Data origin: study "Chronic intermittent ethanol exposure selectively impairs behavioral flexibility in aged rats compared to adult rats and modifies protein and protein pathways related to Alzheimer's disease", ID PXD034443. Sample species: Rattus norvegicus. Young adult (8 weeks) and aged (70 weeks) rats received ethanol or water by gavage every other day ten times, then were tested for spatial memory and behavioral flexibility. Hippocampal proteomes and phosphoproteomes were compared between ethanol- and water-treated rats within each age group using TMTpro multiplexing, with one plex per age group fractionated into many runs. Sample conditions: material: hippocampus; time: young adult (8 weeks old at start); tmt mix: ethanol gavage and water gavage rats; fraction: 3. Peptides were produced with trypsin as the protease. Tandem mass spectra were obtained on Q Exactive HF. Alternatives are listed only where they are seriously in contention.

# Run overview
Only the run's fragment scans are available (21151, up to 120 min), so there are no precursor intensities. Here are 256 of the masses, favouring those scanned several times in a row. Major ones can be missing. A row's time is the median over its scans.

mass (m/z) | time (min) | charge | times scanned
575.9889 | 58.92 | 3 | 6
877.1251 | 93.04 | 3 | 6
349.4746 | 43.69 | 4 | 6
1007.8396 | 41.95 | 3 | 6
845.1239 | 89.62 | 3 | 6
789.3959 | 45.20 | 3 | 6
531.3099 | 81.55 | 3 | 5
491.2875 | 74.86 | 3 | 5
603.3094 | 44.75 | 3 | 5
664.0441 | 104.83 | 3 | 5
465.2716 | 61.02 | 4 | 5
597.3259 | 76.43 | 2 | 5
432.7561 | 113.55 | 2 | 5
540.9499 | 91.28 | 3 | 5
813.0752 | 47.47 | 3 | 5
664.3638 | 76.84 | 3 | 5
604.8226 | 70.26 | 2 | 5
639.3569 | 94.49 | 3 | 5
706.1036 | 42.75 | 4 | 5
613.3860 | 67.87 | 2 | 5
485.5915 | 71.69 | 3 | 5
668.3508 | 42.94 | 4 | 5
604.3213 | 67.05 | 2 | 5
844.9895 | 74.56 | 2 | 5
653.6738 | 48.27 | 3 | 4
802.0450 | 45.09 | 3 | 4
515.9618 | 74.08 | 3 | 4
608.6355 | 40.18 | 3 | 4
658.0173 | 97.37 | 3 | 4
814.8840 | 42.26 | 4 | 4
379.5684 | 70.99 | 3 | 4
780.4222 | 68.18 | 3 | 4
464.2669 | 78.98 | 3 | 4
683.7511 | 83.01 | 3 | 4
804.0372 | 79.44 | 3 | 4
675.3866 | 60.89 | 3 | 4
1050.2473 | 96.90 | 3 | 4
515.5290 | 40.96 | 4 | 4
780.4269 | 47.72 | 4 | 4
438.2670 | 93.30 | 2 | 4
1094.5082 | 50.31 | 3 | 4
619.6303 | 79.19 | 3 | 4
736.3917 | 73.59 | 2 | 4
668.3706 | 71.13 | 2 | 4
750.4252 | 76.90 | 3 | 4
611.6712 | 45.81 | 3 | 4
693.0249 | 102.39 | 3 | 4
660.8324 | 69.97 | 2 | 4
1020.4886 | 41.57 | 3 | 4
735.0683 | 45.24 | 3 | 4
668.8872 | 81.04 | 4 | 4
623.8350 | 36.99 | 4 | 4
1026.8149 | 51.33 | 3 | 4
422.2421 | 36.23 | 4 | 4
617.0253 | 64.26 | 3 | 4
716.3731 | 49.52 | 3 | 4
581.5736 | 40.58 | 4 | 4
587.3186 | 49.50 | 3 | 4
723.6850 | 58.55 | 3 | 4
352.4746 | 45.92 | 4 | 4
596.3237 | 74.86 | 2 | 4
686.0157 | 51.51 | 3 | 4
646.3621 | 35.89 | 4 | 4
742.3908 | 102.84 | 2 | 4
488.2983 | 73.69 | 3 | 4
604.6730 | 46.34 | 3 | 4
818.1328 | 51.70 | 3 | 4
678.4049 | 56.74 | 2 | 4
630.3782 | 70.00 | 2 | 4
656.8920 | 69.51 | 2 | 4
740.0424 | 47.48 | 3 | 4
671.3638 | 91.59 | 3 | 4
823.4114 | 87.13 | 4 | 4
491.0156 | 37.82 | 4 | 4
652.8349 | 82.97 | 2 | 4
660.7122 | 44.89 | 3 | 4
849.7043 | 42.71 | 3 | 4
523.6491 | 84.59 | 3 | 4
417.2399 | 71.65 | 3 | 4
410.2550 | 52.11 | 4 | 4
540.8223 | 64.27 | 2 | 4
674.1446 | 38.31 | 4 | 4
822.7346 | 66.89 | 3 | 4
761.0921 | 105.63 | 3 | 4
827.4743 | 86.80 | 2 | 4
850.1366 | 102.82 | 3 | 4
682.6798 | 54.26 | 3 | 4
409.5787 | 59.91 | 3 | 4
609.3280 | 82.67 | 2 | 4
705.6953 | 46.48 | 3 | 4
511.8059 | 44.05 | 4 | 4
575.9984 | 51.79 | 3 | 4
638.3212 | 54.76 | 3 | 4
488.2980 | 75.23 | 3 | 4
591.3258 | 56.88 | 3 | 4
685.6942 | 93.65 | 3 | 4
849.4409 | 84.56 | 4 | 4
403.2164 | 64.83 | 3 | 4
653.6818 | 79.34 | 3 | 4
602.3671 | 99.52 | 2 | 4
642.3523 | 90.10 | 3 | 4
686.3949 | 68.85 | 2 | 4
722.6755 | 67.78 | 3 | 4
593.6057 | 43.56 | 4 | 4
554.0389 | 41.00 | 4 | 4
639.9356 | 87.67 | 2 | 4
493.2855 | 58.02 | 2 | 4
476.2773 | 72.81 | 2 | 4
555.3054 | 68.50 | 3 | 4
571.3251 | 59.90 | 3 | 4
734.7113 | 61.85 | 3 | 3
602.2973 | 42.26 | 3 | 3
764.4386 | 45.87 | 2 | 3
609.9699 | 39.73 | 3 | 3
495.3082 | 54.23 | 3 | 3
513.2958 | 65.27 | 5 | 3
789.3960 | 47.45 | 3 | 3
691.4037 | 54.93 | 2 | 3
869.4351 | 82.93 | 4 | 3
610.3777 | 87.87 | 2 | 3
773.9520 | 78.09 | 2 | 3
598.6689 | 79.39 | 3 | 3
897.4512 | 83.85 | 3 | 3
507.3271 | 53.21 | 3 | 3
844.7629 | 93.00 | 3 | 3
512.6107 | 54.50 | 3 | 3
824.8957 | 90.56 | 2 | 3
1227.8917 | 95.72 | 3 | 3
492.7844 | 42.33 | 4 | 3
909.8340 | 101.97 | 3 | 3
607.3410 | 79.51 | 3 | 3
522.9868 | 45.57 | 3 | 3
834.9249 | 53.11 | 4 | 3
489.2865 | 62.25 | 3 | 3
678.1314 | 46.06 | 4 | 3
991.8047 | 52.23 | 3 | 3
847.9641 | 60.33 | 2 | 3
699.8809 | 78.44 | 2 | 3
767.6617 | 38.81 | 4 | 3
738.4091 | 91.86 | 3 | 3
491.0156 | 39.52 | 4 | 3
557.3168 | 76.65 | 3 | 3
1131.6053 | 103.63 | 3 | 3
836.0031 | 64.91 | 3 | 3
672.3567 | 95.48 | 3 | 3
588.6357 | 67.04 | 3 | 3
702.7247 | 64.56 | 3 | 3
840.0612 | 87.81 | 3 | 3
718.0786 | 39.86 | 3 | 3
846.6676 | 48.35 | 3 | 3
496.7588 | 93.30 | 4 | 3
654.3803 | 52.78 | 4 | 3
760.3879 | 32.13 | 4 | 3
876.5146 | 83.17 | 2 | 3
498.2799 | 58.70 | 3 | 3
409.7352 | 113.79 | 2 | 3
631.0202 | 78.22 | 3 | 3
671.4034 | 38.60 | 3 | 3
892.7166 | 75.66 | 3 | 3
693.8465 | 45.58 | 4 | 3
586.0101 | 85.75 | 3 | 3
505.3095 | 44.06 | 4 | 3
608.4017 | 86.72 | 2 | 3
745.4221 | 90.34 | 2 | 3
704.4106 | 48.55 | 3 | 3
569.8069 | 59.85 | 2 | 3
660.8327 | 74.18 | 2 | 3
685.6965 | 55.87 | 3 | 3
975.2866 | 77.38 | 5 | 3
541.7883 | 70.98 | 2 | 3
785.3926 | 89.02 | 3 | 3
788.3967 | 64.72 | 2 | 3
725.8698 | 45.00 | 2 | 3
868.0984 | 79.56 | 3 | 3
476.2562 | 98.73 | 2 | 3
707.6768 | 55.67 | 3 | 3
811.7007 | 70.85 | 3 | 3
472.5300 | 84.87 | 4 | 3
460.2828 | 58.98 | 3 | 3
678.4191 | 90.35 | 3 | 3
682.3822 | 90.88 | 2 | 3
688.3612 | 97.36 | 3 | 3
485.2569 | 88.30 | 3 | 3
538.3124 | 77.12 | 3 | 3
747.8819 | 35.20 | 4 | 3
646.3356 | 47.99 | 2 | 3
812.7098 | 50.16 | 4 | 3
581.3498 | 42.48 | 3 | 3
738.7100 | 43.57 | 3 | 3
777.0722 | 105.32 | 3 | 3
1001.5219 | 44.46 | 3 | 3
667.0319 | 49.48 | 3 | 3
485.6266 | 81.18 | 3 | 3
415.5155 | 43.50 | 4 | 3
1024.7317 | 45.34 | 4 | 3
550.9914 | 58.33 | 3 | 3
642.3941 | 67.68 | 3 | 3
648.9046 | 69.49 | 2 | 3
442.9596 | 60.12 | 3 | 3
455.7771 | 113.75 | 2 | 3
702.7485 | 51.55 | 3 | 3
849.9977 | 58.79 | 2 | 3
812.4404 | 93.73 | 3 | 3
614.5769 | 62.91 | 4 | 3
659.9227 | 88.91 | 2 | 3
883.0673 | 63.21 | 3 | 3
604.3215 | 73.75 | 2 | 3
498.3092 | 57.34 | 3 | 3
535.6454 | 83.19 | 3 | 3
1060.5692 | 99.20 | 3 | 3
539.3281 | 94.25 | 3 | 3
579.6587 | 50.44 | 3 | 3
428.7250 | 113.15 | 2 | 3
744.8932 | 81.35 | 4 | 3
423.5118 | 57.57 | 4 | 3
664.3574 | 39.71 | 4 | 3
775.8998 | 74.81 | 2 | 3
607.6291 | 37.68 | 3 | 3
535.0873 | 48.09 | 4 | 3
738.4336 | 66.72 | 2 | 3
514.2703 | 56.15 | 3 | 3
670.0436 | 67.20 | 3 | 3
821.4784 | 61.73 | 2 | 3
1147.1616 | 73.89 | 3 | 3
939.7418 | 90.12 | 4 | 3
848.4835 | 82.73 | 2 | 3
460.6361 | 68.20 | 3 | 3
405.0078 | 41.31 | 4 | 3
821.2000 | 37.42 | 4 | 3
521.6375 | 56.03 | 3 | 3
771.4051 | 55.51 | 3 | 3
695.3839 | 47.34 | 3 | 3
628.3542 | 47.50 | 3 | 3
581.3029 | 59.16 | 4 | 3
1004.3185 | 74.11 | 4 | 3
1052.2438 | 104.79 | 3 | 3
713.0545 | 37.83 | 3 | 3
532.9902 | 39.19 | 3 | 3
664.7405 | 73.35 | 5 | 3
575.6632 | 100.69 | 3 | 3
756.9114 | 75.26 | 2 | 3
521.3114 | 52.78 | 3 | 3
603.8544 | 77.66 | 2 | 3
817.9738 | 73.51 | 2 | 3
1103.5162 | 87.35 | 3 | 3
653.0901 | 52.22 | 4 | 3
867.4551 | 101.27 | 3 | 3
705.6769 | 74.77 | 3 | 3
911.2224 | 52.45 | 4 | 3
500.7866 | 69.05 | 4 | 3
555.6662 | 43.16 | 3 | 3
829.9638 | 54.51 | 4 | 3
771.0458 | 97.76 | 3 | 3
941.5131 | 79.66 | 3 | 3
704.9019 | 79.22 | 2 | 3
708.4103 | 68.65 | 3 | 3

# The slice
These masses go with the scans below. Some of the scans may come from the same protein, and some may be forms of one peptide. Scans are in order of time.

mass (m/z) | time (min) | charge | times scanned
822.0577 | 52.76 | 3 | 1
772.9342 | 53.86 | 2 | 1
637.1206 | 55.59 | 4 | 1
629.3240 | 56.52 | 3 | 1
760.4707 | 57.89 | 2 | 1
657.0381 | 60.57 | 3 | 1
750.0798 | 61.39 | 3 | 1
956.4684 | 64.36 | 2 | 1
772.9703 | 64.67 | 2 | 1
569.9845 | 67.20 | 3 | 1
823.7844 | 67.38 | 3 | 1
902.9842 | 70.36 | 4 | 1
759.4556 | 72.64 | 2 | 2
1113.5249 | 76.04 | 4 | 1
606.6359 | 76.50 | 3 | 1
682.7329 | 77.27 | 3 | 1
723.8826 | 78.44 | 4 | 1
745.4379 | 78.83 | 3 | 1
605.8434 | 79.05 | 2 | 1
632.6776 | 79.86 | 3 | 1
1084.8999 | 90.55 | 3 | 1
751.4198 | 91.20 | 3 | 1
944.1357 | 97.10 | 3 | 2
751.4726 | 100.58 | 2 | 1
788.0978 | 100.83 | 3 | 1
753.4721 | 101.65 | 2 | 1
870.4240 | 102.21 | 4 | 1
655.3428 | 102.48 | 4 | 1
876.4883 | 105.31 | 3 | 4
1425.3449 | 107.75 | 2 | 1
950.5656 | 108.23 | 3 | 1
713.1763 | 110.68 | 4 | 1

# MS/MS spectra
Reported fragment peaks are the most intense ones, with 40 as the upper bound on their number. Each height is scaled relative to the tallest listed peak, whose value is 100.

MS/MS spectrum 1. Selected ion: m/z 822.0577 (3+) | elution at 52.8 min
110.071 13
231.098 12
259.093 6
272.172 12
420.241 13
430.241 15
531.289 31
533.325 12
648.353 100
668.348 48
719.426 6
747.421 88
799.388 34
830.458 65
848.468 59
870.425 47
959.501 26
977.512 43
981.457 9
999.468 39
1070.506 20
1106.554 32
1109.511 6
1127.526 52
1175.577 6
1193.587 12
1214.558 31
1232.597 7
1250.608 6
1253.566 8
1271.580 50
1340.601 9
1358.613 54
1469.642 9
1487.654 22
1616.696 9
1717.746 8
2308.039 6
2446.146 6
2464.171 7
Peak assignments: y2+ (272.172) | y4+ (430.241) | y5+ (531.289) | y6+ (668.348) | y7+ (799.388) | y8+ (870.425) | y9+ (999.468) | y10+ (1070.506) | y11+ (1127.526) | y12+ (1214.558) | y13+ (1271.580) | y14+ (1358.613) | y15+ (1487.654) | y16+ (1616.696) | y17+ (1717.746) | b1+ (420.241) | b2+ (533.325) | b3+ (648.353) | b4+ (747.421) | b5+ (848.468) | b6+ (977.512) | b7+ (1106.554) | b8+ (1193.587) | b9+ (1250.608) | y9-H2O+ (981.457) | y11-H2O+ (1109.511) | y13-H2O+ (1253.566) | y14-H2O+ (1340.601) | y15-H2O+ (1469.642) | b5-H2O+ (830.458) | b6-H2O+ (959.501) | b8-H2O+ (1175.577) | b9-H2O+ (1232.597) | a4+ (719.426) | p+ (2464.171) | internal TE (231.098) | internal EE (259.093) | H immonium (110.071)
Top hit: [TMTpro]-DLDVTEESGSGAEAMHTGTPR
Estimated confidence: confident, 99%

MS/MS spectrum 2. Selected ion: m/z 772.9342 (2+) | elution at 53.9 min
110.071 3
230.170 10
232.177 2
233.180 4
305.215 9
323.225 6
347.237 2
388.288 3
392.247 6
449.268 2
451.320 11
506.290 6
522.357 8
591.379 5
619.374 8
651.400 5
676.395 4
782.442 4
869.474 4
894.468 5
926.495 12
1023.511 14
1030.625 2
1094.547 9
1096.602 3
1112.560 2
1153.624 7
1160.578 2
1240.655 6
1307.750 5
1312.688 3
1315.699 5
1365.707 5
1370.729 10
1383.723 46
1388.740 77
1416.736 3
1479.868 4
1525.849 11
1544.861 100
Peak assignments: y1+ (451.320) | y2+ (522.357) | y3+ (651.400) | y4+ (782.442) | y5+ (869.474) | y6+ (926.495) | y8+ (1096.602) | y9+ (1153.624) | b1+ (392.247) | b2+ (449.268) | b3+ (506.290) | b4+ (619.374) | b5+ (676.395) | b7+ (894.468) | b8+ (1023.511) | b9+ (1094.547) | a4+ (591.379) | p+ (1544.861) | intact tag (305.215)
Top hit: [TMTpro]-SGGIGSMEAK[TMTpro]
Estimated confidence: confident, 99%

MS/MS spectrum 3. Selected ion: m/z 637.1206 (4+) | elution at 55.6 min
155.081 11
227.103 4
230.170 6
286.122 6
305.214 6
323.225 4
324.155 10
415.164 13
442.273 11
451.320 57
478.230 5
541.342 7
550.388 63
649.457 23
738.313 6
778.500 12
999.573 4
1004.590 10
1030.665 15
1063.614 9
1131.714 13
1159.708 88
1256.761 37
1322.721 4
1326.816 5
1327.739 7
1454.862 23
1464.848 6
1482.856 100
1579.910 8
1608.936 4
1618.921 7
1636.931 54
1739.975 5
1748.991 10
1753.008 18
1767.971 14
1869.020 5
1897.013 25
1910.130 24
Peak assignments: y1+ (451.320) | y2+ (550.388) | y3+ (649.457) | y4+ (778.500) | y7+ (1063.614) | b1+ (442.273) | b2+ (541.342) | b4+ (1030.665) | b5+ (1159.708) | b6+ (1256.761) | b8+ (1482.856) | b9+ (1579.910) | b10+ (1636.931) | b11+ (1767.971) | b12+ (1897.013) | b8-H2O+ (1464.848) | b10-H2O+ (1618.921) | a5+ (1131.714) | a8+ (1454.862) | a10+ (1608.936) | a11+ (1739.975) | a12+ (1869.020) | internal PG (155.081) | internal EP (227.103) | internal PGM (286.122) | internal EPP (324.155) | internal EPGM (415.164) | internal PPEPG (478.230) | intact tag (305.214)
Top hit: [TMTpro]-HVGK[TMTpro]EPPEPGMEVVK[TMTpro]
Estimated confidence: confident, 99%

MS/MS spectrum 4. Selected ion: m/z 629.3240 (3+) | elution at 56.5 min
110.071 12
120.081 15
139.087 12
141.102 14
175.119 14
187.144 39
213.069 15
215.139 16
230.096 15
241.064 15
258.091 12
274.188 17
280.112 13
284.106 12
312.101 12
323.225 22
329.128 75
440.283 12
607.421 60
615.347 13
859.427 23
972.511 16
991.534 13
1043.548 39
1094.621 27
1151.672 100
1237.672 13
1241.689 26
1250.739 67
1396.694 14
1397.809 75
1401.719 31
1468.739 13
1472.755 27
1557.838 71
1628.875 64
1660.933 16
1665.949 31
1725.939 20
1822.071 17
Peak assignments: y1+ (175.119) | y2+ (607.421) | y8+ (1151.672) | y9+ (1250.739) | y10+ (1397.809) | y11+ (1557.838) | y12+ (1628.875) | y13+ (1725.939) | b2+ (258.091) | b3+ (329.128) | a2+ (230.096) | internal TI-CO (187.144) | internal TI (215.139) | F immonium (120.081)
Top hit: C[Carbamidomethyl]PAC[Carbamidomethyl]FVGTITGDK[TMTpro]R
Estimated confidence: confident, 99%

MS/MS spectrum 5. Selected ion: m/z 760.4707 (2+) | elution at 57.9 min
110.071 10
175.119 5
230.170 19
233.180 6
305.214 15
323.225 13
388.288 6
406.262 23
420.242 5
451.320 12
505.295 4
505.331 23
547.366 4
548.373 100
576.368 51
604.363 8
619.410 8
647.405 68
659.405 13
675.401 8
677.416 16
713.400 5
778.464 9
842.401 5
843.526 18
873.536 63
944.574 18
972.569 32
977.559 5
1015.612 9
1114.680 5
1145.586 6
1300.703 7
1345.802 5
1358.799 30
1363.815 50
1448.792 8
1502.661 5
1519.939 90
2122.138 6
Peak assignments: y1+ (451.320) | y2+ (548.373) | y3+ (677.416) | y5+ (873.536) | y6+ (944.574) | y7+ (1015.612) | y8+ (1114.680) | b1+ (406.262) | b2+ (505.331) | b3+ (576.368) | b4+ (647.405) | b6+ (843.526) | b7+ (972.569) | y3-H2O+ (659.405) | a4+ (619.410) | p+ (1519.939) | intact tag (305.214)
Top hit: [TMTpro]-TVAAPVEPK[TMTpro]
Estimated confidence: confident, 99%

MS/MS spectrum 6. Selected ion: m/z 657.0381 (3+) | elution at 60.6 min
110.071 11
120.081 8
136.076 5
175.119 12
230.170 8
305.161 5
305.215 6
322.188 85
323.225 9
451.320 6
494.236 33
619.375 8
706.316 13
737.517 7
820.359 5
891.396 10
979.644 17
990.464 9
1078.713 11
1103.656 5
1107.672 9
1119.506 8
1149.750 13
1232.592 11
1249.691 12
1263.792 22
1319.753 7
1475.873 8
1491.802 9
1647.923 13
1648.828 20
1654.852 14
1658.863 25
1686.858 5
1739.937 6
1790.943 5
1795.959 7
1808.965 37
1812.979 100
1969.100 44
Peak assignments: y1+ (175.119) | y2+ (322.188) | y4+ (494.236) | y6+ (706.316) | y7+ (820.359) | y8+ (891.396) | y9+ (990.464) | y10+ (1119.506) | y11+ (1232.592) | b1+ (737.517) | b3+ (979.644) | b4+ (1078.713) | b5+ (1149.750) | b6+ (1263.792) | b8+ (1475.873) | b10+ (1647.923) | y2-NH3+ (305.161) | p+ (1969.100) | F immonium (120.081) | intact tag (305.215)
Top hit: [TMTpro]-K[TMTpro]IEVANPDGDFR
Estimated confidence: confident, 99%

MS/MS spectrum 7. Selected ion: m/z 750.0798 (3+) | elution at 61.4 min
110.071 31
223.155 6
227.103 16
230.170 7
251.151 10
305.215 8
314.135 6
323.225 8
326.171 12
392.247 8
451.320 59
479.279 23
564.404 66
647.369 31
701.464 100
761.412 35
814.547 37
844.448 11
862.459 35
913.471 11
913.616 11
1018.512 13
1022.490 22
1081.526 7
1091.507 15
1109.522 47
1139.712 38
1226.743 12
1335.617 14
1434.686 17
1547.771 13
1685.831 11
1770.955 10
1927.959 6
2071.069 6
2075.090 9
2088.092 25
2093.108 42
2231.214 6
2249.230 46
Peak assignments: y1+ (451.320) | y2+ (564.404) | y3+ (701.464) | y4+ (814.547) | y5+ (913.616) | y7+ (1139.712) | y8+ (1226.743) | b1+ (392.247) | b2+ (479.279) | b4+ (647.369) | b5+ (761.412) | b6+ (862.459) | b7+ (1022.490) | b8+ (1109.522) | b10+ (1335.617) | b11+ (1434.686) | b12+ (1547.771) | b6-H2O+ (844.448) | b8-H2O+ (1091.507) | a8+ (1081.526) | internal IH-CO (223.155) | internal PE (227.103) | internal IH (251.151) | internal SPE (314.135) | internal PEV (326.171) | H immonium (110.071) | intact tag (305.215)
Top hit: [TMTpro]-SSPANTC[Carbamidomethyl]SPEVIHLK[TMTpro]
Estimated confidence: confident, 99%

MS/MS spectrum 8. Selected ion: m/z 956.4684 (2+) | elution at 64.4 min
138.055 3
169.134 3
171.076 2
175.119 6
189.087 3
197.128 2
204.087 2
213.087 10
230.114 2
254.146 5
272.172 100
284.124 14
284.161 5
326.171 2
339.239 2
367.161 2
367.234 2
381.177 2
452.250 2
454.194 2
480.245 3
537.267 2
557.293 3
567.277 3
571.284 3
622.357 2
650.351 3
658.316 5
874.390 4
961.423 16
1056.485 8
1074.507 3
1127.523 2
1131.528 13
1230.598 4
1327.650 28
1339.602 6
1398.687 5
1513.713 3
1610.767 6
Peak assignments: y1+ (175.119) | y2+ (272.172) | y5+ (571.284) | y6+ (658.316) | y8+ (874.390) | y9+ (961.423) | y10+ (1074.507) | y11+ (1131.528) | y12+ (1230.598) | y13+ (1327.650) | y14+ (1398.687) | y15+ (1513.713) | y16+ (1610.767) | b2+ (189.087) | b2-H2O+ (171.076) | b3-H2O+ (284.161) | b6-H2O+ (567.277) | internal PV-CO (169.134) | internal PV (197.128) | internal PD (213.087) | internal PDA (284.124) | internal LPD (326.171) | internal PVGI (367.234) | internal PDAP (381.177) | internal PDAPV (480.245) | internal PDAPVG (537.267)
Top hit: TSLPDAPVGISSESPSDPR
Estimated confidence: confident, 99%

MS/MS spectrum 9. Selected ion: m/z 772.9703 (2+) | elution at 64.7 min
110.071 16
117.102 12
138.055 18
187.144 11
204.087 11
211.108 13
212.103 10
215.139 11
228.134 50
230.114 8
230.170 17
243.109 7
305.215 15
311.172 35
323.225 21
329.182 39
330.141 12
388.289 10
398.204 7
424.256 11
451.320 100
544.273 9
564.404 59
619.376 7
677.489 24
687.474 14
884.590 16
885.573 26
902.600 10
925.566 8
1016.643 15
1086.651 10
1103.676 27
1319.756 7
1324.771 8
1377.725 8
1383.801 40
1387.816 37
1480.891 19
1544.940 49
Peak assignments: y1+ (451.320) | y2+ (564.404) | y3+ (677.489) | y5+ (902.600) | y6+ (1016.643) | y7+ (1103.676) | b2+ (228.134) | b3+ (329.182) | y5-NH3+ (885.573) | y7-NH3+ (1086.651) | b2-NH3+ (211.108) | b3-H2O+ (311.172) | b4-H2O+ (424.256) | p+ (1544.940) | internal TL-CO (187.144) | internal QT-H2O (212.103) | internal TL (215.139) | internal QT (230.114) | internal NQ (243.109) | internal SNQ (330.141) | intact tag (305.215)
Top hit: VQTLSNQPLLK[TMTpro]
Estimated confidence: confident, 99%

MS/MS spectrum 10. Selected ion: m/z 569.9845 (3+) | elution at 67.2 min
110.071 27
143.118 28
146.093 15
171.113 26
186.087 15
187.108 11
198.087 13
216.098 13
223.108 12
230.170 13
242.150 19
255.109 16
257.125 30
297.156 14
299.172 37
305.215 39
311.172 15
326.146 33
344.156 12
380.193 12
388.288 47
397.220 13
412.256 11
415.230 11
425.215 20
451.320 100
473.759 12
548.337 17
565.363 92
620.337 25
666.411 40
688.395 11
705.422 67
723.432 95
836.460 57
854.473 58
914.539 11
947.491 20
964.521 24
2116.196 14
Peak assignments: y1+ (451.320) | y2+ (565.363) | y3+ (666.411) | y4+ (723.432) | b3+ (257.125) | b4+ (344.156) | b9+ (854.473) | y2-NH3+ (548.337) | y4-H2O+ (705.422) | y6-H2O+ (964.521) | b4-H2O+ (326.146) | b5-H2O+ (425.215) | b9-H2O+ (836.460) | internal IG-CO (143.118) | internal IG (171.113) | internal GQ (186.087) | internal SV (187.108) | internal QS-H2O (198.087) | internal QS (216.098) | internal LQ (242.150) | internal GLQ (299.172) | internal IGLQ (412.256) | intact tag (305.215)
Top hit: AGQSVIGLQMGTNK[TMTpro]
Estimated confidence: confident, 99%

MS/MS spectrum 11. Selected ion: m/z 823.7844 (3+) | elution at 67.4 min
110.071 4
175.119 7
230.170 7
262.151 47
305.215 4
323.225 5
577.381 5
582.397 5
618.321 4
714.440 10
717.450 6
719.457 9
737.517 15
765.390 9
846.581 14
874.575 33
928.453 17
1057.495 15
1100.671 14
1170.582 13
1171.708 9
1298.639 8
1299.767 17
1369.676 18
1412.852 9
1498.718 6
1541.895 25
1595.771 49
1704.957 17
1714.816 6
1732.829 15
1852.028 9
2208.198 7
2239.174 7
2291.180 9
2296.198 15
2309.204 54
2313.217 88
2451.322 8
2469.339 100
Peak assignments: y1+ (175.119) | y2+ (262.151) | y5+ (618.321) | y6+ (765.390) | y7+ (928.453) | y8+ (1057.495) | y9+ (1170.582) | y10+ (1298.639) | y11+ (1369.676) | y12+ (1498.718) | y13+ (1595.771) | y14+ (1732.829) | b1+ (737.517) | b2+ (874.575) | b4+ (1100.671) | b5+ (1171.708) | b6+ (1299.767) | b7+ (1412.852) | b8+ (1541.895) | b9+ (1704.957) | b10+ (1852.028) | b13+ (2208.198) | y14-H2O+ (1714.816) | a2+ (846.581) | p+ (2469.339) | H immonium (110.071) | intact tag (305.215)
Top hit: [TMTpro]-K[TMTpro]HPEAQLEYFIQDSR
Estimated confidence: confident, 99%

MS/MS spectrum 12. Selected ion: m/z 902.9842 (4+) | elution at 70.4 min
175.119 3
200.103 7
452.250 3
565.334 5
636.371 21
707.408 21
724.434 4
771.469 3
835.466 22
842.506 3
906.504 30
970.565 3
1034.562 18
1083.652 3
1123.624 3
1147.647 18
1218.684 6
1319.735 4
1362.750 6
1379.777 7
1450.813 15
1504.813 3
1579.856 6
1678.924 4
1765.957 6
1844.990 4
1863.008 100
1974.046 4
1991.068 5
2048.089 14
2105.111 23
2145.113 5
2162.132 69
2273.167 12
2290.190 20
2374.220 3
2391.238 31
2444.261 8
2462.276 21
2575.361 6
Peak assignments: y1+ (175.119) | y13+ (1379.777) | y14+ (1450.813) | y15+ (1579.856) | y16+ (1678.924) | y17+ (1765.957) | y18+ (1863.008) | y19+ (1991.068) | y20+ (2048.089) | y21+ (2105.111) | y22+ (2162.132) | y23+ (2290.190) | y24+ (2391.238) | y25+ (2462.276) | y26+ (2575.361) | b1+ (452.250) | b2+ (565.334) | b3+ (636.371) | b4+ (707.408) | b5+ (835.466) | b6+ (906.504) | b7+ (1034.562) | b8+ (1147.647) | b9+ (1218.684) | b10+ (1319.735) | b12+ (1504.813) | y10-NH3+ (1123.624) | y13-NH3+ (1362.750) | y18-H2O+ (1844.990) | y19-NH3+ (1974.046) | y22-NH3+ (2145.113) | y23-NH3+ (2273.167) | y24-NH3+ (2374.220) | y25-H2O+ (2444.261) | b5-CH4SO+ (771.469) | b6-CH4SO+ (842.506) | b7-CH4SO+ (970.565) | b8-CH4SO+ (1083.652) | internal AQ (200.103)
Top hit: [TMTpro]-M[Oxidation]LAAQAQLATQGGGQPSVEAPAAPRPTATQLTR
Estimated confidence: confident, 99%

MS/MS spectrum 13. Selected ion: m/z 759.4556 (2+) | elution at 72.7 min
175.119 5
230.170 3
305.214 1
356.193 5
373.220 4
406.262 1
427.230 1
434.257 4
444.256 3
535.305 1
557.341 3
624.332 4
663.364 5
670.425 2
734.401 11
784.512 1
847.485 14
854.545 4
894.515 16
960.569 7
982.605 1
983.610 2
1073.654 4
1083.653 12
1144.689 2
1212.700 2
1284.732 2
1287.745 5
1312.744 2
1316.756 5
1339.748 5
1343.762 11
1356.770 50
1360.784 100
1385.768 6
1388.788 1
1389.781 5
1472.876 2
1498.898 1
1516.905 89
Peak assignments: none
Top hit: unassigned

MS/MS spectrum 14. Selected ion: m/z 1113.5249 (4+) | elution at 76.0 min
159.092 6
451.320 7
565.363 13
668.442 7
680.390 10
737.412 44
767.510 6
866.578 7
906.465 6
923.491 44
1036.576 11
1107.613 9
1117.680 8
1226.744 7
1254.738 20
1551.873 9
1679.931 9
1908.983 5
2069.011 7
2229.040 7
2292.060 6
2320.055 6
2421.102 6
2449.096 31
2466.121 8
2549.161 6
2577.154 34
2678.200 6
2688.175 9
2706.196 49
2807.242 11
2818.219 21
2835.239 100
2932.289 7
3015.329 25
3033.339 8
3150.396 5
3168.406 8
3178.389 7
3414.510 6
Peak assignments: y1+ (451.320) | y2+ (565.363) | y3+ (680.390) | y4+ (737.412) | y5+ (923.491) | y6+ (1036.576) | y7+ (1107.613) | b3+ (668.442) | b4+ (767.510) | b5+ (866.578) | b7+ (1117.680) | b8+ (1254.738) | b11+ (1551.873) | b12+ (1679.931) | b16+ (2320.055) | b17+ (2449.096) | b18+ (2577.154) | b19+ (2706.196) | b20+ (2835.239) | b21+ (2932.289) | b22+ (3033.339) | b25+ (3414.510) | y5-NH3+ (906.465) | b19-H2O+ (2688.175) | b20-NH3+ (2818.219) | b22-H2O+ (3015.329) | b23-H2O+ (3178.389) | a8+ (1226.744) | a16+ (2292.060) | a17+ (2421.102) | a18+ (2549.161) | a19+ (2678.200) | a20+ (2807.242) | W immonium (159.092)
Top hit: [TMTpro]-IIHVVHNHPAEQC[Carbamidomethyl]C[Carbamidomethyl]C[Carbamidomethyl]C[Carbamidomethyl]EQEEPTYFAIWGDNK[TMTpro] selected as M+1
Estimated confidence: confident, 99%

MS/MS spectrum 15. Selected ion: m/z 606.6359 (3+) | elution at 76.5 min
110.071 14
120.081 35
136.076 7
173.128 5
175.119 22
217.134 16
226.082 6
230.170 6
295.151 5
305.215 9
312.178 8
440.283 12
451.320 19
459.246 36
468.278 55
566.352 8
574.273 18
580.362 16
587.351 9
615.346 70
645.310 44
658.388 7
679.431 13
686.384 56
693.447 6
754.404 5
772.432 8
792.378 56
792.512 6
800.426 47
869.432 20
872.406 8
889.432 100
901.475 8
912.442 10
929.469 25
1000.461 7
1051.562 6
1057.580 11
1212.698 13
Peak assignments: y1+ (175.119) | y2+ (312.178) | y3+ (459.246) | y4+ (574.273) | y5+ (645.310) | y6+ (792.378) | y7+ (889.432) | b1+ (468.278) | b2+ (615.346) | b3+ (686.384) | b4+ (800.426) | b5+ (929.469) | y2-NH3+ (295.151) | y7-NH3+ (872.406) | y8-H2O+ (1000.461) | b5-NH3+ (912.442) | a1+ (440.283) | a2+ (587.351) | a3+ (658.388) | a4+ (772.432) | a5+ (901.475) | H immonium (110.071) | F immonium (120.081) | Y immonium (136.076) | intact tag (305.215)
Top hit: [TMTpro]-YFANEPFADFHR
Estimated confidence: confident, 99%

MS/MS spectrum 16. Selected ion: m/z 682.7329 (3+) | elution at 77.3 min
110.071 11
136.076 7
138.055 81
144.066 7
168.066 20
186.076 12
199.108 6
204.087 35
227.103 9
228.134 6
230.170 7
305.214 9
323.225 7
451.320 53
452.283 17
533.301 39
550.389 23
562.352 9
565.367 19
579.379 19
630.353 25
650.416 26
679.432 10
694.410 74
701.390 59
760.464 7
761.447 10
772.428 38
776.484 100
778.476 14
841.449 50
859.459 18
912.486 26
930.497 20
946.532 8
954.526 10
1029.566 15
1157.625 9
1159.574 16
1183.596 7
Peak assignments: y1+ (451.320) | y2+ (550.389) | y3+ (679.432) | y4+ (776.484) | b2+ (533.301) | b3+ (630.353) | b4+ (701.390) | b5+ (772.428) | b6+ (859.459) | b7+ (930.497) | b8+ (1029.566) | b9+ (1157.625) | b6-H2O+ (841.449) | b7-H2O+ (912.486) | internal PE-CO (199.108) | internal PE (227.103) | internal VQ (228.134) | intact tag (305.214)
Top hit: [TMTpro]-NNPAASAVQIPEVK[TMTpro]
Estimated confidence: confident, 99%

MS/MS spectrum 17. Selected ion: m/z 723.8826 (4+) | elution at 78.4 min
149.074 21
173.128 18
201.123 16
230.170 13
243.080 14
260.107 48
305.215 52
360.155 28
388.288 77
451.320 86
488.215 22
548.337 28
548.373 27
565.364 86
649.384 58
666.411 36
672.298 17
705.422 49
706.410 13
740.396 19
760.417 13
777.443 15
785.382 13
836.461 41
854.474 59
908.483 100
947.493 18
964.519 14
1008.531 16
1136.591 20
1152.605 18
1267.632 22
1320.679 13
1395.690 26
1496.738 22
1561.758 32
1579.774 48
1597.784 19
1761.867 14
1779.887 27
Peak assignments: y1+ (451.320) | y2+ (565.364) | y3+ (666.411) | y5+ (854.474) | b2+ (260.107) | b5+ (908.483) | b7+ (1152.605) | b8+ (1267.632) | b9+ (1395.690) | b10+ (1496.738) | b11+ (1597.784) | y2-NH3+ (548.337) | y3-NH3+ (649.384) | y4-H2O+ (705.422) | y4-NH3+ (706.410) | y5-H2O+ (836.461) | y6-H2O+ (964.519) | b2-NH3+ (243.080) | b11-H2O+ (1579.774) | b13-H2O+ (1779.887) | internal IS-CO (173.128) | internal IS (201.123) | internal PFD (360.155) | internal PFDQ (488.215) | internal QTDK[TMTpro] (777.443) | intact tag (305.215)
Top hit: MQTDK[TMTpro]PFDQTTISLQMGTNK[TMTpro]
Estimated confidence: confident, 98%

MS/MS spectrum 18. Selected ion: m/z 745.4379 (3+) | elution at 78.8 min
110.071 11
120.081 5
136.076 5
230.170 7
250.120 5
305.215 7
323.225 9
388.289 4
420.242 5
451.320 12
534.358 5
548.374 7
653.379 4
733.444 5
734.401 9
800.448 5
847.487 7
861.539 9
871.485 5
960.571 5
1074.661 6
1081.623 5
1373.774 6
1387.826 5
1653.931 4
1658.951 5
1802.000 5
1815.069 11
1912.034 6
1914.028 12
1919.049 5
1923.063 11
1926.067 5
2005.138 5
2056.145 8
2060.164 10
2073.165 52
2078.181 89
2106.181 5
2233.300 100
Peak assignments: y1+ (451.320) | y5+ (861.539) | y7+ (1074.661) | y10+ (1387.826) | y14+ (1815.069) | b1+ (420.242) | b4+ (734.401) | b5+ (847.487) | b6+ (960.571) | b10+ (1373.774) | intact tag (305.215)
Top hit: [TMTpro]-DSINILAEGRPALEK[TMTpro]
Estimated confidence: confident, 99%

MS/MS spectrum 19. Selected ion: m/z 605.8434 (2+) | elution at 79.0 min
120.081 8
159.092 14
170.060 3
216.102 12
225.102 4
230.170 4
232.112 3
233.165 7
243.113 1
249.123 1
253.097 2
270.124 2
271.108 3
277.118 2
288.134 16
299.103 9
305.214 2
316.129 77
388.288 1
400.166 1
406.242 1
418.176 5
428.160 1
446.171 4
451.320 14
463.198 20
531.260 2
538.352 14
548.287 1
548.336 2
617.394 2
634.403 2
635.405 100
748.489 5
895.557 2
Peak assignments: y1+ (451.320) | y2+ (538.352) | y3+ (635.405) | y4+ (748.489) | y5+ (895.557) | b2+ (316.129) | b3+ (463.198) | y3-H2O+ (617.394) | a2+ (288.134) | internal EF-CO (249.123) | internal EF (277.118) | F immonium (120.081) | W immonium (159.092) | intact tag (305.214)
Top hit: WEFIPSK[TMTpro]
Estimated confidence: confident, 99%

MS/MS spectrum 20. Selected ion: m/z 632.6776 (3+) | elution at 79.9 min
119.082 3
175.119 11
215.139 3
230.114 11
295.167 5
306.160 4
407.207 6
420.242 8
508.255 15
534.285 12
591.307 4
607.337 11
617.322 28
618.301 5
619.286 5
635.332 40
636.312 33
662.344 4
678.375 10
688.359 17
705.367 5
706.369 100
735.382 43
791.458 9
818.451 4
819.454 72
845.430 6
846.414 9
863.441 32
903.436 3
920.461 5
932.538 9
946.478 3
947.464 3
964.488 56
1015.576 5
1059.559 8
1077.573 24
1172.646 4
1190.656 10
Peak assignments: y1+ (175.119) | y2+ (306.160) | y3+ (407.207) | y4+ (508.255) | y5+ (636.312) | y6+ (735.382) | y7+ (863.441) | y8+ (964.488) | y9+ (1077.573) | y10+ (1190.656) | b1+ (420.242) | b2+ (534.285) | b3+ (635.332) | b4+ (706.369) | b5+ (819.454) | b6+ (932.538) | y5-NH3+ (619.286) | y7-H2O+ (845.430) | y7-NH3+ (846.414) | y8-H2O+ (946.478) | y8-NH3+ (947.464) | y9-H2O+ (1059.559) | y10-H2O+ (1172.646) | b3-H2O+ (617.322) | b3-NH3+ (618.301) | b4-H2O+ (688.359) | b7-H2O+ (1015.576) | a3+ (607.337) | a4+ (678.375) | a5+ (791.458) | internal LT (215.139) | internal TQ (230.114)
Top hit: [TMTpro]-DNTALLTQVQTTMR
Estimated confidence: confident, 99%

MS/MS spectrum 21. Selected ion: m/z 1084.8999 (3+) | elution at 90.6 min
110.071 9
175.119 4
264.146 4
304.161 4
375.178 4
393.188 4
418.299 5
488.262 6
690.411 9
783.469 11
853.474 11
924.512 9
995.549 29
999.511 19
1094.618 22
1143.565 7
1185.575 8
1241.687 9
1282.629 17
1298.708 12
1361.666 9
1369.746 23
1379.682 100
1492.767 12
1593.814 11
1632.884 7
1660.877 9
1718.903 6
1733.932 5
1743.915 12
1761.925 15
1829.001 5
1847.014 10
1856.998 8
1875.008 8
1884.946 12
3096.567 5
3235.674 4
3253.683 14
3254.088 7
Peak assignments: y1+ (175.119) | y2+ (304.161) | y11+ (1143.565) | b4+ (783.469) | H immonium (110.071)
Top hit: [TMTpro]-DHILPPTTIC[Carbamidomethyl]PVVLTM[Oxidation]PTAGTSVPEER selected as M+1
Estimated confidence: doubtful, 25%
Other contenders: [TMTpro]-DHILP[Oxidation]PTTIC[Carbamidomethyl]PVVLTMPTAGTSVPEER selected as M+1 (doubtful, 15%); [TMTpro]-DHILPP[Oxidation]TTIC[Carbamidomethyl]PVVLTMPTAGTSVPEER selected as M+1 (doubtful, 15%)
The peaks do not settle the modification site.

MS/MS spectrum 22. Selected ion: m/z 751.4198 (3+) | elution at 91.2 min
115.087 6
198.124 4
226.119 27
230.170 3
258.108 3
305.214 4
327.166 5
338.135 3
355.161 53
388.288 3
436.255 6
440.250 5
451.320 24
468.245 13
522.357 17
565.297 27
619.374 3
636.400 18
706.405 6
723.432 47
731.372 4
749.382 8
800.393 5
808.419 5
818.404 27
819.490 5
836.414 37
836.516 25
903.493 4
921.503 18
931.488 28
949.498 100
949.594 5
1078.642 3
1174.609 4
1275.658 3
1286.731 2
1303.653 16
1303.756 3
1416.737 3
Peak assignments: y1+ (451.320) | y2+ (522.357) | y3+ (636.400) | y4+ (723.432) | y5+ (836.516) | y6+ (949.594) | y7+ (1078.642) | y9+ (1303.756) | b1+ (436.255) | b2+ (565.297) | b4+ (749.382) | b5+ (836.414) | b6+ (949.498) | b8+ (1174.609) | b9+ (1303.653) | b10+ (1416.737) | y3-NH3+ (619.374) | y4-NH3+ (706.405) | y5-NH3+ (819.490) | y9-NH3+ (1286.731) | b4-H2O+ (731.372) | b5-H2O+ (818.404) | b6-H2O+ (931.488) | a5+ (808.419) | a6+ (921.503) | a9+ (1275.658) | internal PQ-CO (198.124) | internal PQ (226.119) | internal QE (258.108) | internal PQE (355.161) | internal LPQE (468.245) | intact tag (305.214)
Top hit: [TMTpro]-MEPSSLPQEIISNAK[TMTpro]
Estimated confidence: confident, 99%

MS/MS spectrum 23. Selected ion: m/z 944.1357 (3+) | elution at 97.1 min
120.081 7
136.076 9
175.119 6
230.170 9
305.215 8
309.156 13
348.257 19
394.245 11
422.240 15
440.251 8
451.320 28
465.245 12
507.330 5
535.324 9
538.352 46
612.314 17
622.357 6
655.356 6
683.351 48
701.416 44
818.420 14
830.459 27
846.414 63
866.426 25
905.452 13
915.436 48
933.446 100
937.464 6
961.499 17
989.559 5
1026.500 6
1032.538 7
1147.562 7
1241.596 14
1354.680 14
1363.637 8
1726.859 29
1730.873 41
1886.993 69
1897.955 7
Peak assignments: y1+ (451.320) | y2+ (538.352) | y3+ (701.416) | y4+ (830.459) | y5+ (961.499) | y6+ (1032.538) | y7+ (1147.562) | y9+ (1363.637) | y15+ (1897.955) | b1+ (465.245) | b2+ (612.314) | b3+ (683.351) | b4+ (846.414) | b5+ (933.446) | b9+ (1241.596) | b10+ (1354.680) | b5-H2O+ (915.436) | a3+ (655.356) | a4+ (818.420) | a5+ (905.452) | internal PPGG (309.156) | internal PPGGL (422.240) | internal PPGGLL (535.324) | F immonium (120.081) | Y immonium (136.076) | intact tag (305.215)
Top hit: [TMTpro]-C[Carbamidomethyl]FAYSPPGGLLSEDAMEYSK[TMTpro]
Estimated confidence: confident, 99%

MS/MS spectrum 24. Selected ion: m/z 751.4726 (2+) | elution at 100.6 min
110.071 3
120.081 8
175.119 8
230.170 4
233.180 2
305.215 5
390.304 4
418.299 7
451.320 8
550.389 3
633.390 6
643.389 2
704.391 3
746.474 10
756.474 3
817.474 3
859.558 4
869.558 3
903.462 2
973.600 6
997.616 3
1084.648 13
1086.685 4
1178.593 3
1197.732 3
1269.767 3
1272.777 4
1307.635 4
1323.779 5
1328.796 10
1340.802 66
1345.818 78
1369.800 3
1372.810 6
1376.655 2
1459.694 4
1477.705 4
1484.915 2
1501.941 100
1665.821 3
Peak assignments: y1+ (175.119) | y5+ (643.389) | y6+ (756.474) | y7+ (869.558) | y8+ (997.616) | y9+ (1084.648) | b1+ (418.299) | b3+ (633.390) | b4+ (746.474) | b5+ (859.558) | b6+ (973.600) | b7+ (1086.685) | a1+ (390.304) | p+ (1501.941) | intact tag (305.215)
Top hit: [TMTpro]-LSQLLNLQLR
Estimated confidence: confident, 99%

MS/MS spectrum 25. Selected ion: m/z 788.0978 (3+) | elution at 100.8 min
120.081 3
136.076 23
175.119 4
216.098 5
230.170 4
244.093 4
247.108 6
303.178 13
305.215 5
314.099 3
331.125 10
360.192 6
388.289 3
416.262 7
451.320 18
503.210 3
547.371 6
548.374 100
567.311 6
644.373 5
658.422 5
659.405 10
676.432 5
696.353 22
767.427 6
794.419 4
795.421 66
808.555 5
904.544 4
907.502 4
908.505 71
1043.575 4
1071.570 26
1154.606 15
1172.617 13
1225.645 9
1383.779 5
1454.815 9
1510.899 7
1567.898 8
Peak assignments: y1+ (451.320) | y2+ (548.374) | y3+ (676.432) | y5+ (904.544) | b2+ (567.311) | b3+ (696.353) | b4+ (795.421) | b5+ (908.505) | b6+ (1071.570) | b7+ (1172.617) | y3-H2O+ (658.422) | y3-NH3+ (659.405) | b7-H2O+ (1154.606) | b8-H2O+ (1225.645) | a4+ (767.427) | a6+ (1043.575) | internal SQ (216.098) | internal QD (244.093) | internal SQD (331.125) | F immonium (120.081) | Y immonium (136.076) | intact tag (305.215)
Top hit: [TMTpro]-FDEVLYTASQDLQPK[TMTpro]
Estimated confidence: confident, 99%

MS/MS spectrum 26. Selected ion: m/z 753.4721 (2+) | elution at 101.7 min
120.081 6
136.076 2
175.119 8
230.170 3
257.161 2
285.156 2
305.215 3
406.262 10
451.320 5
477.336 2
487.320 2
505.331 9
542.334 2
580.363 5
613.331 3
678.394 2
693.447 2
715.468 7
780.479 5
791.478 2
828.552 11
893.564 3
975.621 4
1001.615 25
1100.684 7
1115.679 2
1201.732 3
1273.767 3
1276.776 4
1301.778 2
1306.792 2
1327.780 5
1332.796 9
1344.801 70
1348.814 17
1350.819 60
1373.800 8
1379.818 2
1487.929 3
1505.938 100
Peak assignments: y1+ (175.119) | y6+ (678.394) | y7+ (791.478) | y9+ (1001.615) | y10+ (1100.684) | b1+ (406.262) | b2+ (505.331) | b4+ (715.468) | b5+ (828.552) | b6+ (975.621) | y2-NH3+ (257.161) | y10-NH3++ (542.334) | b2-H2O+ (487.320) | b8-H2O+ (1115.679) | a2+ (477.336) | p+ (1505.938) | F immonium (120.081) | intact tag (305.215)
Top hit: [TMTpro]-TVPLLFASVVR
Estimated confidence: confident, 99%

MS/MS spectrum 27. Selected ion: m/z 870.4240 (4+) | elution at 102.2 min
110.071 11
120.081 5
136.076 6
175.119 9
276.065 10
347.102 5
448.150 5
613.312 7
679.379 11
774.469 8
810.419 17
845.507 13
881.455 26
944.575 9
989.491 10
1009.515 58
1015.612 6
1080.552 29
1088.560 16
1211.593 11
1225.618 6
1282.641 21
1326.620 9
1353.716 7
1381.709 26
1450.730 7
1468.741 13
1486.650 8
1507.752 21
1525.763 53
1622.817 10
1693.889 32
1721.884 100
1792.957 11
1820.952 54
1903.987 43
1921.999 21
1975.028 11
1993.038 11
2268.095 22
Peak assignments: y1+ (175.119) | y5+ (679.379) | y6+ (810.419) | y7+ (881.455) | y9+ (1009.515) | y10+ (1080.552) | y11+ (1211.593) | y12+ (1326.620) | y13+ (1486.650) | b6+ (989.491) | b7+ (1088.560) | b8+ (1225.618) | b8++ (613.312) | b9+ (1282.641) | b10+ (1381.709) | b11+ (1468.741) | b12+ (1525.763) | b13+ (1622.817) | b14+ (1721.884) | b15+ (1820.952) | b16+ (1921.999) | b17+ (1993.038) | b19+ (2268.095) | b11-H2O+ (1450.730) | b12-H2O+ (1507.752) | b16-H2O+ (1903.987) | b17-H2O+ (1975.028) | a10+ (1353.716) | a14+ (1693.889) | a15+ (1792.957) | internal C[Carbamidomethyl]D (276.065) | internal AC[Carbamidomethyl]D (347.102) | internal TAC[Carbamidomethyl]D (448.150) | H immonium (110.071) | F immonium (120.081) | Y immonium (136.076)
Top hit: [TMTpro]-ESTFGYVHGVSGPVVTAC[Carbamidomethyl]DMAGAAMYELVR
Estimated confidence: confident, 99%

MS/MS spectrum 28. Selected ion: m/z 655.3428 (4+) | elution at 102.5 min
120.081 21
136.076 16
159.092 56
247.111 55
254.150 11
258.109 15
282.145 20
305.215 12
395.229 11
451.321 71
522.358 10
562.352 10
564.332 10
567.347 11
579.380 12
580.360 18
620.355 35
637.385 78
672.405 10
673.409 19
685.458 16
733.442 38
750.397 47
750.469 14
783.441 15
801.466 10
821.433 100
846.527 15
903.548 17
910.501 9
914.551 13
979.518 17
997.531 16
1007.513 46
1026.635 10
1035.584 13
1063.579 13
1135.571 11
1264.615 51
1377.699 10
Peak assignments: y1+ (451.321) | y2+ (580.360) | y3+ (637.385) | y4+ (750.469) | y5+ (910.501) | y6+ (997.531) | b3+ (564.332) | b5+ (750.397) | b6+ (821.433) | b7+ (1007.513) | b8+ (1135.571) | b9+ (1264.615) | b10+ (1377.699) | y2-H2O+ (562.352) | y3-NH3+ (620.355) | y4-NH3+ (733.442) | y6-H2O+ (979.518) | internal QE (258.109) | W immonium (159.092) | intact tag (305.215)
Top hit: [TMTpro]-SATGEAWQEIMLSC[Carbamidomethyl]LGEK[TMTpro]
Estimated confidence: confident, 99%

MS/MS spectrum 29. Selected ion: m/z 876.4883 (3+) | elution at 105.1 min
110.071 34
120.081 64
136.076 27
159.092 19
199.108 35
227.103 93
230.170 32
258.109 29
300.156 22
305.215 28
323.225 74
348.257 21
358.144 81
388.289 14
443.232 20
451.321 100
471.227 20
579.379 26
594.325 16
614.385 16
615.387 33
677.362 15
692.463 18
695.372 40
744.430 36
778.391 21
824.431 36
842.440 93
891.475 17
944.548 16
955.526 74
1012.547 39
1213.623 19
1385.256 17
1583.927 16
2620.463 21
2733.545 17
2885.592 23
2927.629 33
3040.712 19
Peak assignments: none
Top hit: unknown

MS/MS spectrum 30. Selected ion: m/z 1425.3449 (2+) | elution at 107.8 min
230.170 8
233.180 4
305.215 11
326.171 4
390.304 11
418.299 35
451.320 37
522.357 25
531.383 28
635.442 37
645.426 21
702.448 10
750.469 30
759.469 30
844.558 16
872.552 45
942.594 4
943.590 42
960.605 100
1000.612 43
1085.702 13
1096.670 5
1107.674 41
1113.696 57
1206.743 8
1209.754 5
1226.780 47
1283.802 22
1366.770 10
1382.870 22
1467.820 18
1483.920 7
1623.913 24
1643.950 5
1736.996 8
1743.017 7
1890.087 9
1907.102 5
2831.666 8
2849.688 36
Peak assignments: y1+ (451.320) | y2+ (522.357) | y3+ (635.442) | y4+ (750.469) | y6+ (960.605) | y7+ (1107.674) | y8+ (1206.743) | y9+ (1366.770) | y10+ (1467.820) | y12+ (1623.913) | y13+ (1736.996) | y15+ (1907.102) | b1+ (418.299) | b2+ (531.383) | b3+ (645.426) | b4+ (702.448) | b5+ (759.469) | b6+ (872.552) | b7+ (943.590) | b8+ (1000.612) | b9+ (1113.696) | b10+ (1226.780) | b11+ (1283.802) | b12+ (1382.870) | b13+ (1483.920) | b14+ (1643.950) | b15+ (1743.017) | b16+ (1890.087) | y6-H2O+ (942.594) | b9-NH3+ (1096.670) | b10-NH3+ (1209.754) | a1+ (390.304) | a6+ (844.558) | a9+ (1085.702) | p+ (2849.688) | internal PID (326.171) | intact tag (305.215)
Top hit: [TMTpro]-LINGGIAGLIGVTC[Carbamidomethyl]VFPIDLAK[TMTpro]
Estimated confidence: confident, 99%

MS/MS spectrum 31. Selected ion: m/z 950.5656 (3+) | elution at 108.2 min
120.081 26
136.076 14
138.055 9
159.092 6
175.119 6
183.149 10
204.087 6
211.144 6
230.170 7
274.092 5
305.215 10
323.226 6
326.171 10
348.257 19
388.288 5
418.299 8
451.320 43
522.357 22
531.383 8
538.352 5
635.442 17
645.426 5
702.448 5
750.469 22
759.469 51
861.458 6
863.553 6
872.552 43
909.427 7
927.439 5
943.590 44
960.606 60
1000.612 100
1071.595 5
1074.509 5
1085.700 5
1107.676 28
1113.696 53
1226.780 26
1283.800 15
The same neutral mass as scan 30, in a different charge state and at about the same time. Recurring here: scan 30's b10+, b11+, y1+, y2+, y3+, y4+, y6+ and y7+.
Peak assignments: y1+ (451.320) | y2+ (522.357) | y3+ (635.442) | y4+ (750.469) | y5+ (863.553) | y6+ (960.606) | y7+ (1107.676) | b1+ (418.299) | b2+ (531.383) | b3+ (645.426) | b4+ (702.448) | b5+ (759.469) | b6+ (872.552) | b7+ (943.590) | b8+ (1000.612) | b9+ (1113.696) | b10+ (1226.780) | b11+ (1283.800) | a9+ (1085.700) | internal PI-CO (183.149) | internal PI (211.144) | internal PID (326.171) | F immonium (120.081) | intact tag (305.215)
Top hit: [TMTpro]-LINGGIAGLIGVTC[Carbamidomethyl]VFPIDLAK[TMTpro]
Estimated confidence: confident, 99%

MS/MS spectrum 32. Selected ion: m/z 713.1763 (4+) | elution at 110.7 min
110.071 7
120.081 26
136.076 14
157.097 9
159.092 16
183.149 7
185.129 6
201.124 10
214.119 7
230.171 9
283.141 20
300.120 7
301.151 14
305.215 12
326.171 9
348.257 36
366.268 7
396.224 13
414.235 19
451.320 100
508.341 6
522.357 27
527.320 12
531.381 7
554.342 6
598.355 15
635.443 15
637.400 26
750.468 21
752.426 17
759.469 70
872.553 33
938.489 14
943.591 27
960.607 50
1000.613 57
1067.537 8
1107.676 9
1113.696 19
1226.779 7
Same neutral mass as scan 30, at another charge, but 3 min later. The peaks in common include scan 30's b9+, b10+, y1+, y2+, y3+, y4+, y6+ and y7+.
Peak assignments: y1+ (451.320) | y2+ (522.357) | y3+ (635.443) | y4+ (750.468) | y6+ (960.607) | y7+ (1107.676) | y7++ (554.342) | b2+ (531.381) | b5+ (759.469) | b6+ (872.553) | b7+ (943.591) | b8+ (1000.613) | b9+ (1113.696) | b10+ (1226.779) | internal GV (157.097) | internal IA (185.129) | internal VT (201.124) | internal PID (326.171) | F immonium (120.081) | intact tag (305.215)
Top hit: [TMTpro]-LINGGIAGLIGVTC[Carbamidomethyl]VFPIDLAK[TMTpro]
Estimated confidence: confident, 99%

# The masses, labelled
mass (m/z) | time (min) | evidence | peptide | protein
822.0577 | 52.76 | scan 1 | [TMTpro]-DLDVTEESGSGAEAMHTGTPR | Palm3
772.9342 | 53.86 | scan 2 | [TMTpro]-SGGIGSMEAK[TMTpro] | Pfas
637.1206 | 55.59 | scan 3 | [TMTpro]-HVGK[TMTpro]EPPEPGMEVVK[TMTpro] | Pfas
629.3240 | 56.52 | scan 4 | C[Carbamidomethyl]PAC[Carbamidomethyl]FVGTITGDK[TMTpro]R | Pfas
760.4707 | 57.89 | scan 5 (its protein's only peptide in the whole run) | [TMTpro]-TVAAPVEPK[TMTpro] | Pdf (rests on one peptide)
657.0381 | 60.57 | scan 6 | [TMTpro]-K[TMTpro]IEVANPDGDFR | Sorl1
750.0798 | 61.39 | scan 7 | [TMTpro]-SSPANTC[Carbamidomethyl]SPEVIHLK[TMTpro] | a variant or close relative of Dgkb
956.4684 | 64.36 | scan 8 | TSLPDAPVGISSESPSDPR | Palm3
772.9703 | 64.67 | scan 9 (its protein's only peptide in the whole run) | VQTLSNQPLLK[TMTpro] | Ccar2 (rests on one peptide)
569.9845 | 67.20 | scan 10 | AGQSVIGLQMGTNK[TMTpro] | Cnn3
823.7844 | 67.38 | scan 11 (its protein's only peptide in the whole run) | [TMTpro]-K[TMTpro]HPEAQLEYFIQDSR | Acsf3 (rests on one peptide)
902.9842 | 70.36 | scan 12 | [TMTpro]-M[Oxidation]LAAQAQLATQGGGQPSVEAPAAPRPTATQLTR | Slc25a22
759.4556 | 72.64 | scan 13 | no label | -
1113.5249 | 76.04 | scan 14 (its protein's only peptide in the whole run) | [TMTpro]-IIHVVHNHPAEQC[Carbamidomethyl]C[Carbamidomethyl]C[Carbamidomethyl]C[Carbamidomethyl]EQEEPTYFAIWGDNK[TMTpro] selected as M+1 | Dagla (rests on one peptide)
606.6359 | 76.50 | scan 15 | [TMTpro]-YFANEPFADFHR | Sorl1
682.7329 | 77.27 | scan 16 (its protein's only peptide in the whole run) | [TMTpro]-NNPAASAVQIPEVK[TMTpro] | Zfr (rests on one peptide)
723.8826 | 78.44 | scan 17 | MQTDK[TMTpro]PFDQTTISLQMGTNK[TMTpro] | Cnn3
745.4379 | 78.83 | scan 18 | [TMTpro]-DSINILAEGRPALEK[TMTpro] | Pfas
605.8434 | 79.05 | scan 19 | WEFIPSK[TMTpro] | Atp6v1a
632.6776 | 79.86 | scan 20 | [TMTpro]-DNTALLTQVQTTMR | Dctn2
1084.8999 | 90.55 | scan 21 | [TMTpro]-DHILPPTTIC[Carbamidomethyl]PVVLTM[Oxidation]PTAGTSVPEER selected as M+1 (only a guess) | Dgkb, if the peptide is right
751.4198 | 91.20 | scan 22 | [TMTpro]-MEPSSLPQEIISNAK[TMTpro] | Cacna1e
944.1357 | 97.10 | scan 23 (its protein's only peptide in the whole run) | [TMTpro]-C[Carbamidomethyl]FAYSPPGGLLSEDAMEYSK[TMTpro] | Dagla (rests on one peptide)
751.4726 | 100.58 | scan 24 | [TMTpro]-LSQLLNLQLR | Sorl1
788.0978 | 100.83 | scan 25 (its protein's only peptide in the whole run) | [TMTpro]-FDEVLYTASQDLQPK[TMTpro] | Rars2 (rests on one peptide)
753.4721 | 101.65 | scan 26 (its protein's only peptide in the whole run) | [TMTpro]-TVPLLFASVVR | Slc27a4 (rests on one peptide)
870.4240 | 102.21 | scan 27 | [TMTpro]-ESTFGYVHGVSGPVVTAC[Carbamidomethyl]DMAGAAMYELVR | Atp6v1a
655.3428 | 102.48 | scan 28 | [TMTpro]-SATGEAWQEIMLSC[Carbamidomethyl]LGEK[TMTpro] | Cacna1e
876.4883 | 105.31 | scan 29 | no label | -
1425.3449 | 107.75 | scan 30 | [TMTpro]-LINGGIAGLIGVTC[Carbamidomethyl]VFPIDLAK[TMTpro] | Slc25a22
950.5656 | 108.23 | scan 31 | [TMTpro]-LINGGIAGLIGVTC[Carbamidomethyl]VFPIDLAK[TMTpro] | Slc25a22
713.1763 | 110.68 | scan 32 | [TMTpro]-LINGGIAGLIGVTC[Carbamidomethyl]VFPIDLAK[TMTpro] | Slc25a22

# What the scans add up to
- Scans 1 and 8: 2 peptides of RCG51505, isoform CRA_a (Palm3, A6IYB5). These scans cover residues 157-175 and 295-315 of its 733 residues.
- Scans 2, 3, 4 and 18: 4 peptides of Phosphoribosylformylglycinamidine synthase (Pfas, D4AB17). These scans cover residues 172-186, 427-451 and 584-597 of its 1337 residues.
- Scans 6, 15 and 24: 3 peptides of Sortilin-related receptor (Sorl1, P0DSP1). These scans cover residues 405-416, 481-490 and 855-866 of its 2215 residues.
- Scans 10 and 17: 2 peptides of Calponin-3 (Cnn3, P37397). These scans cover residues 159-172 and 193-212 of its 330 residues.
- Scans 12, 30, 31 and 32: 2 peptides of Mitochondrial glutamate carrier 1 (Slc25a22, A0A0G2K5L2). These scans cover residues 12-33 and 143-175 of its 323 residues.
- Scans 14 and 23: 2 peptides of Diacylglycerol lipase-alpha (Dagla, Q5YLM1). These scans cover residues 494-513 and 606-636 of its 1044 residues.
- Scans 19 and 27: 2 peptides of V-type proton ATPase catalytic subunit A (Atp6v1a, A0A1W2Q641). These scans cover residues 61-90 and 179-185 of its 663 residues.
- Scans 22 and 28: 2 peptides of Voltage-dependent R-type calcium channel subunit alpha-1E (Cacna1e, Q07652). These scans cover residues 1611-1628 and 1854-1868 of its 2222 residues.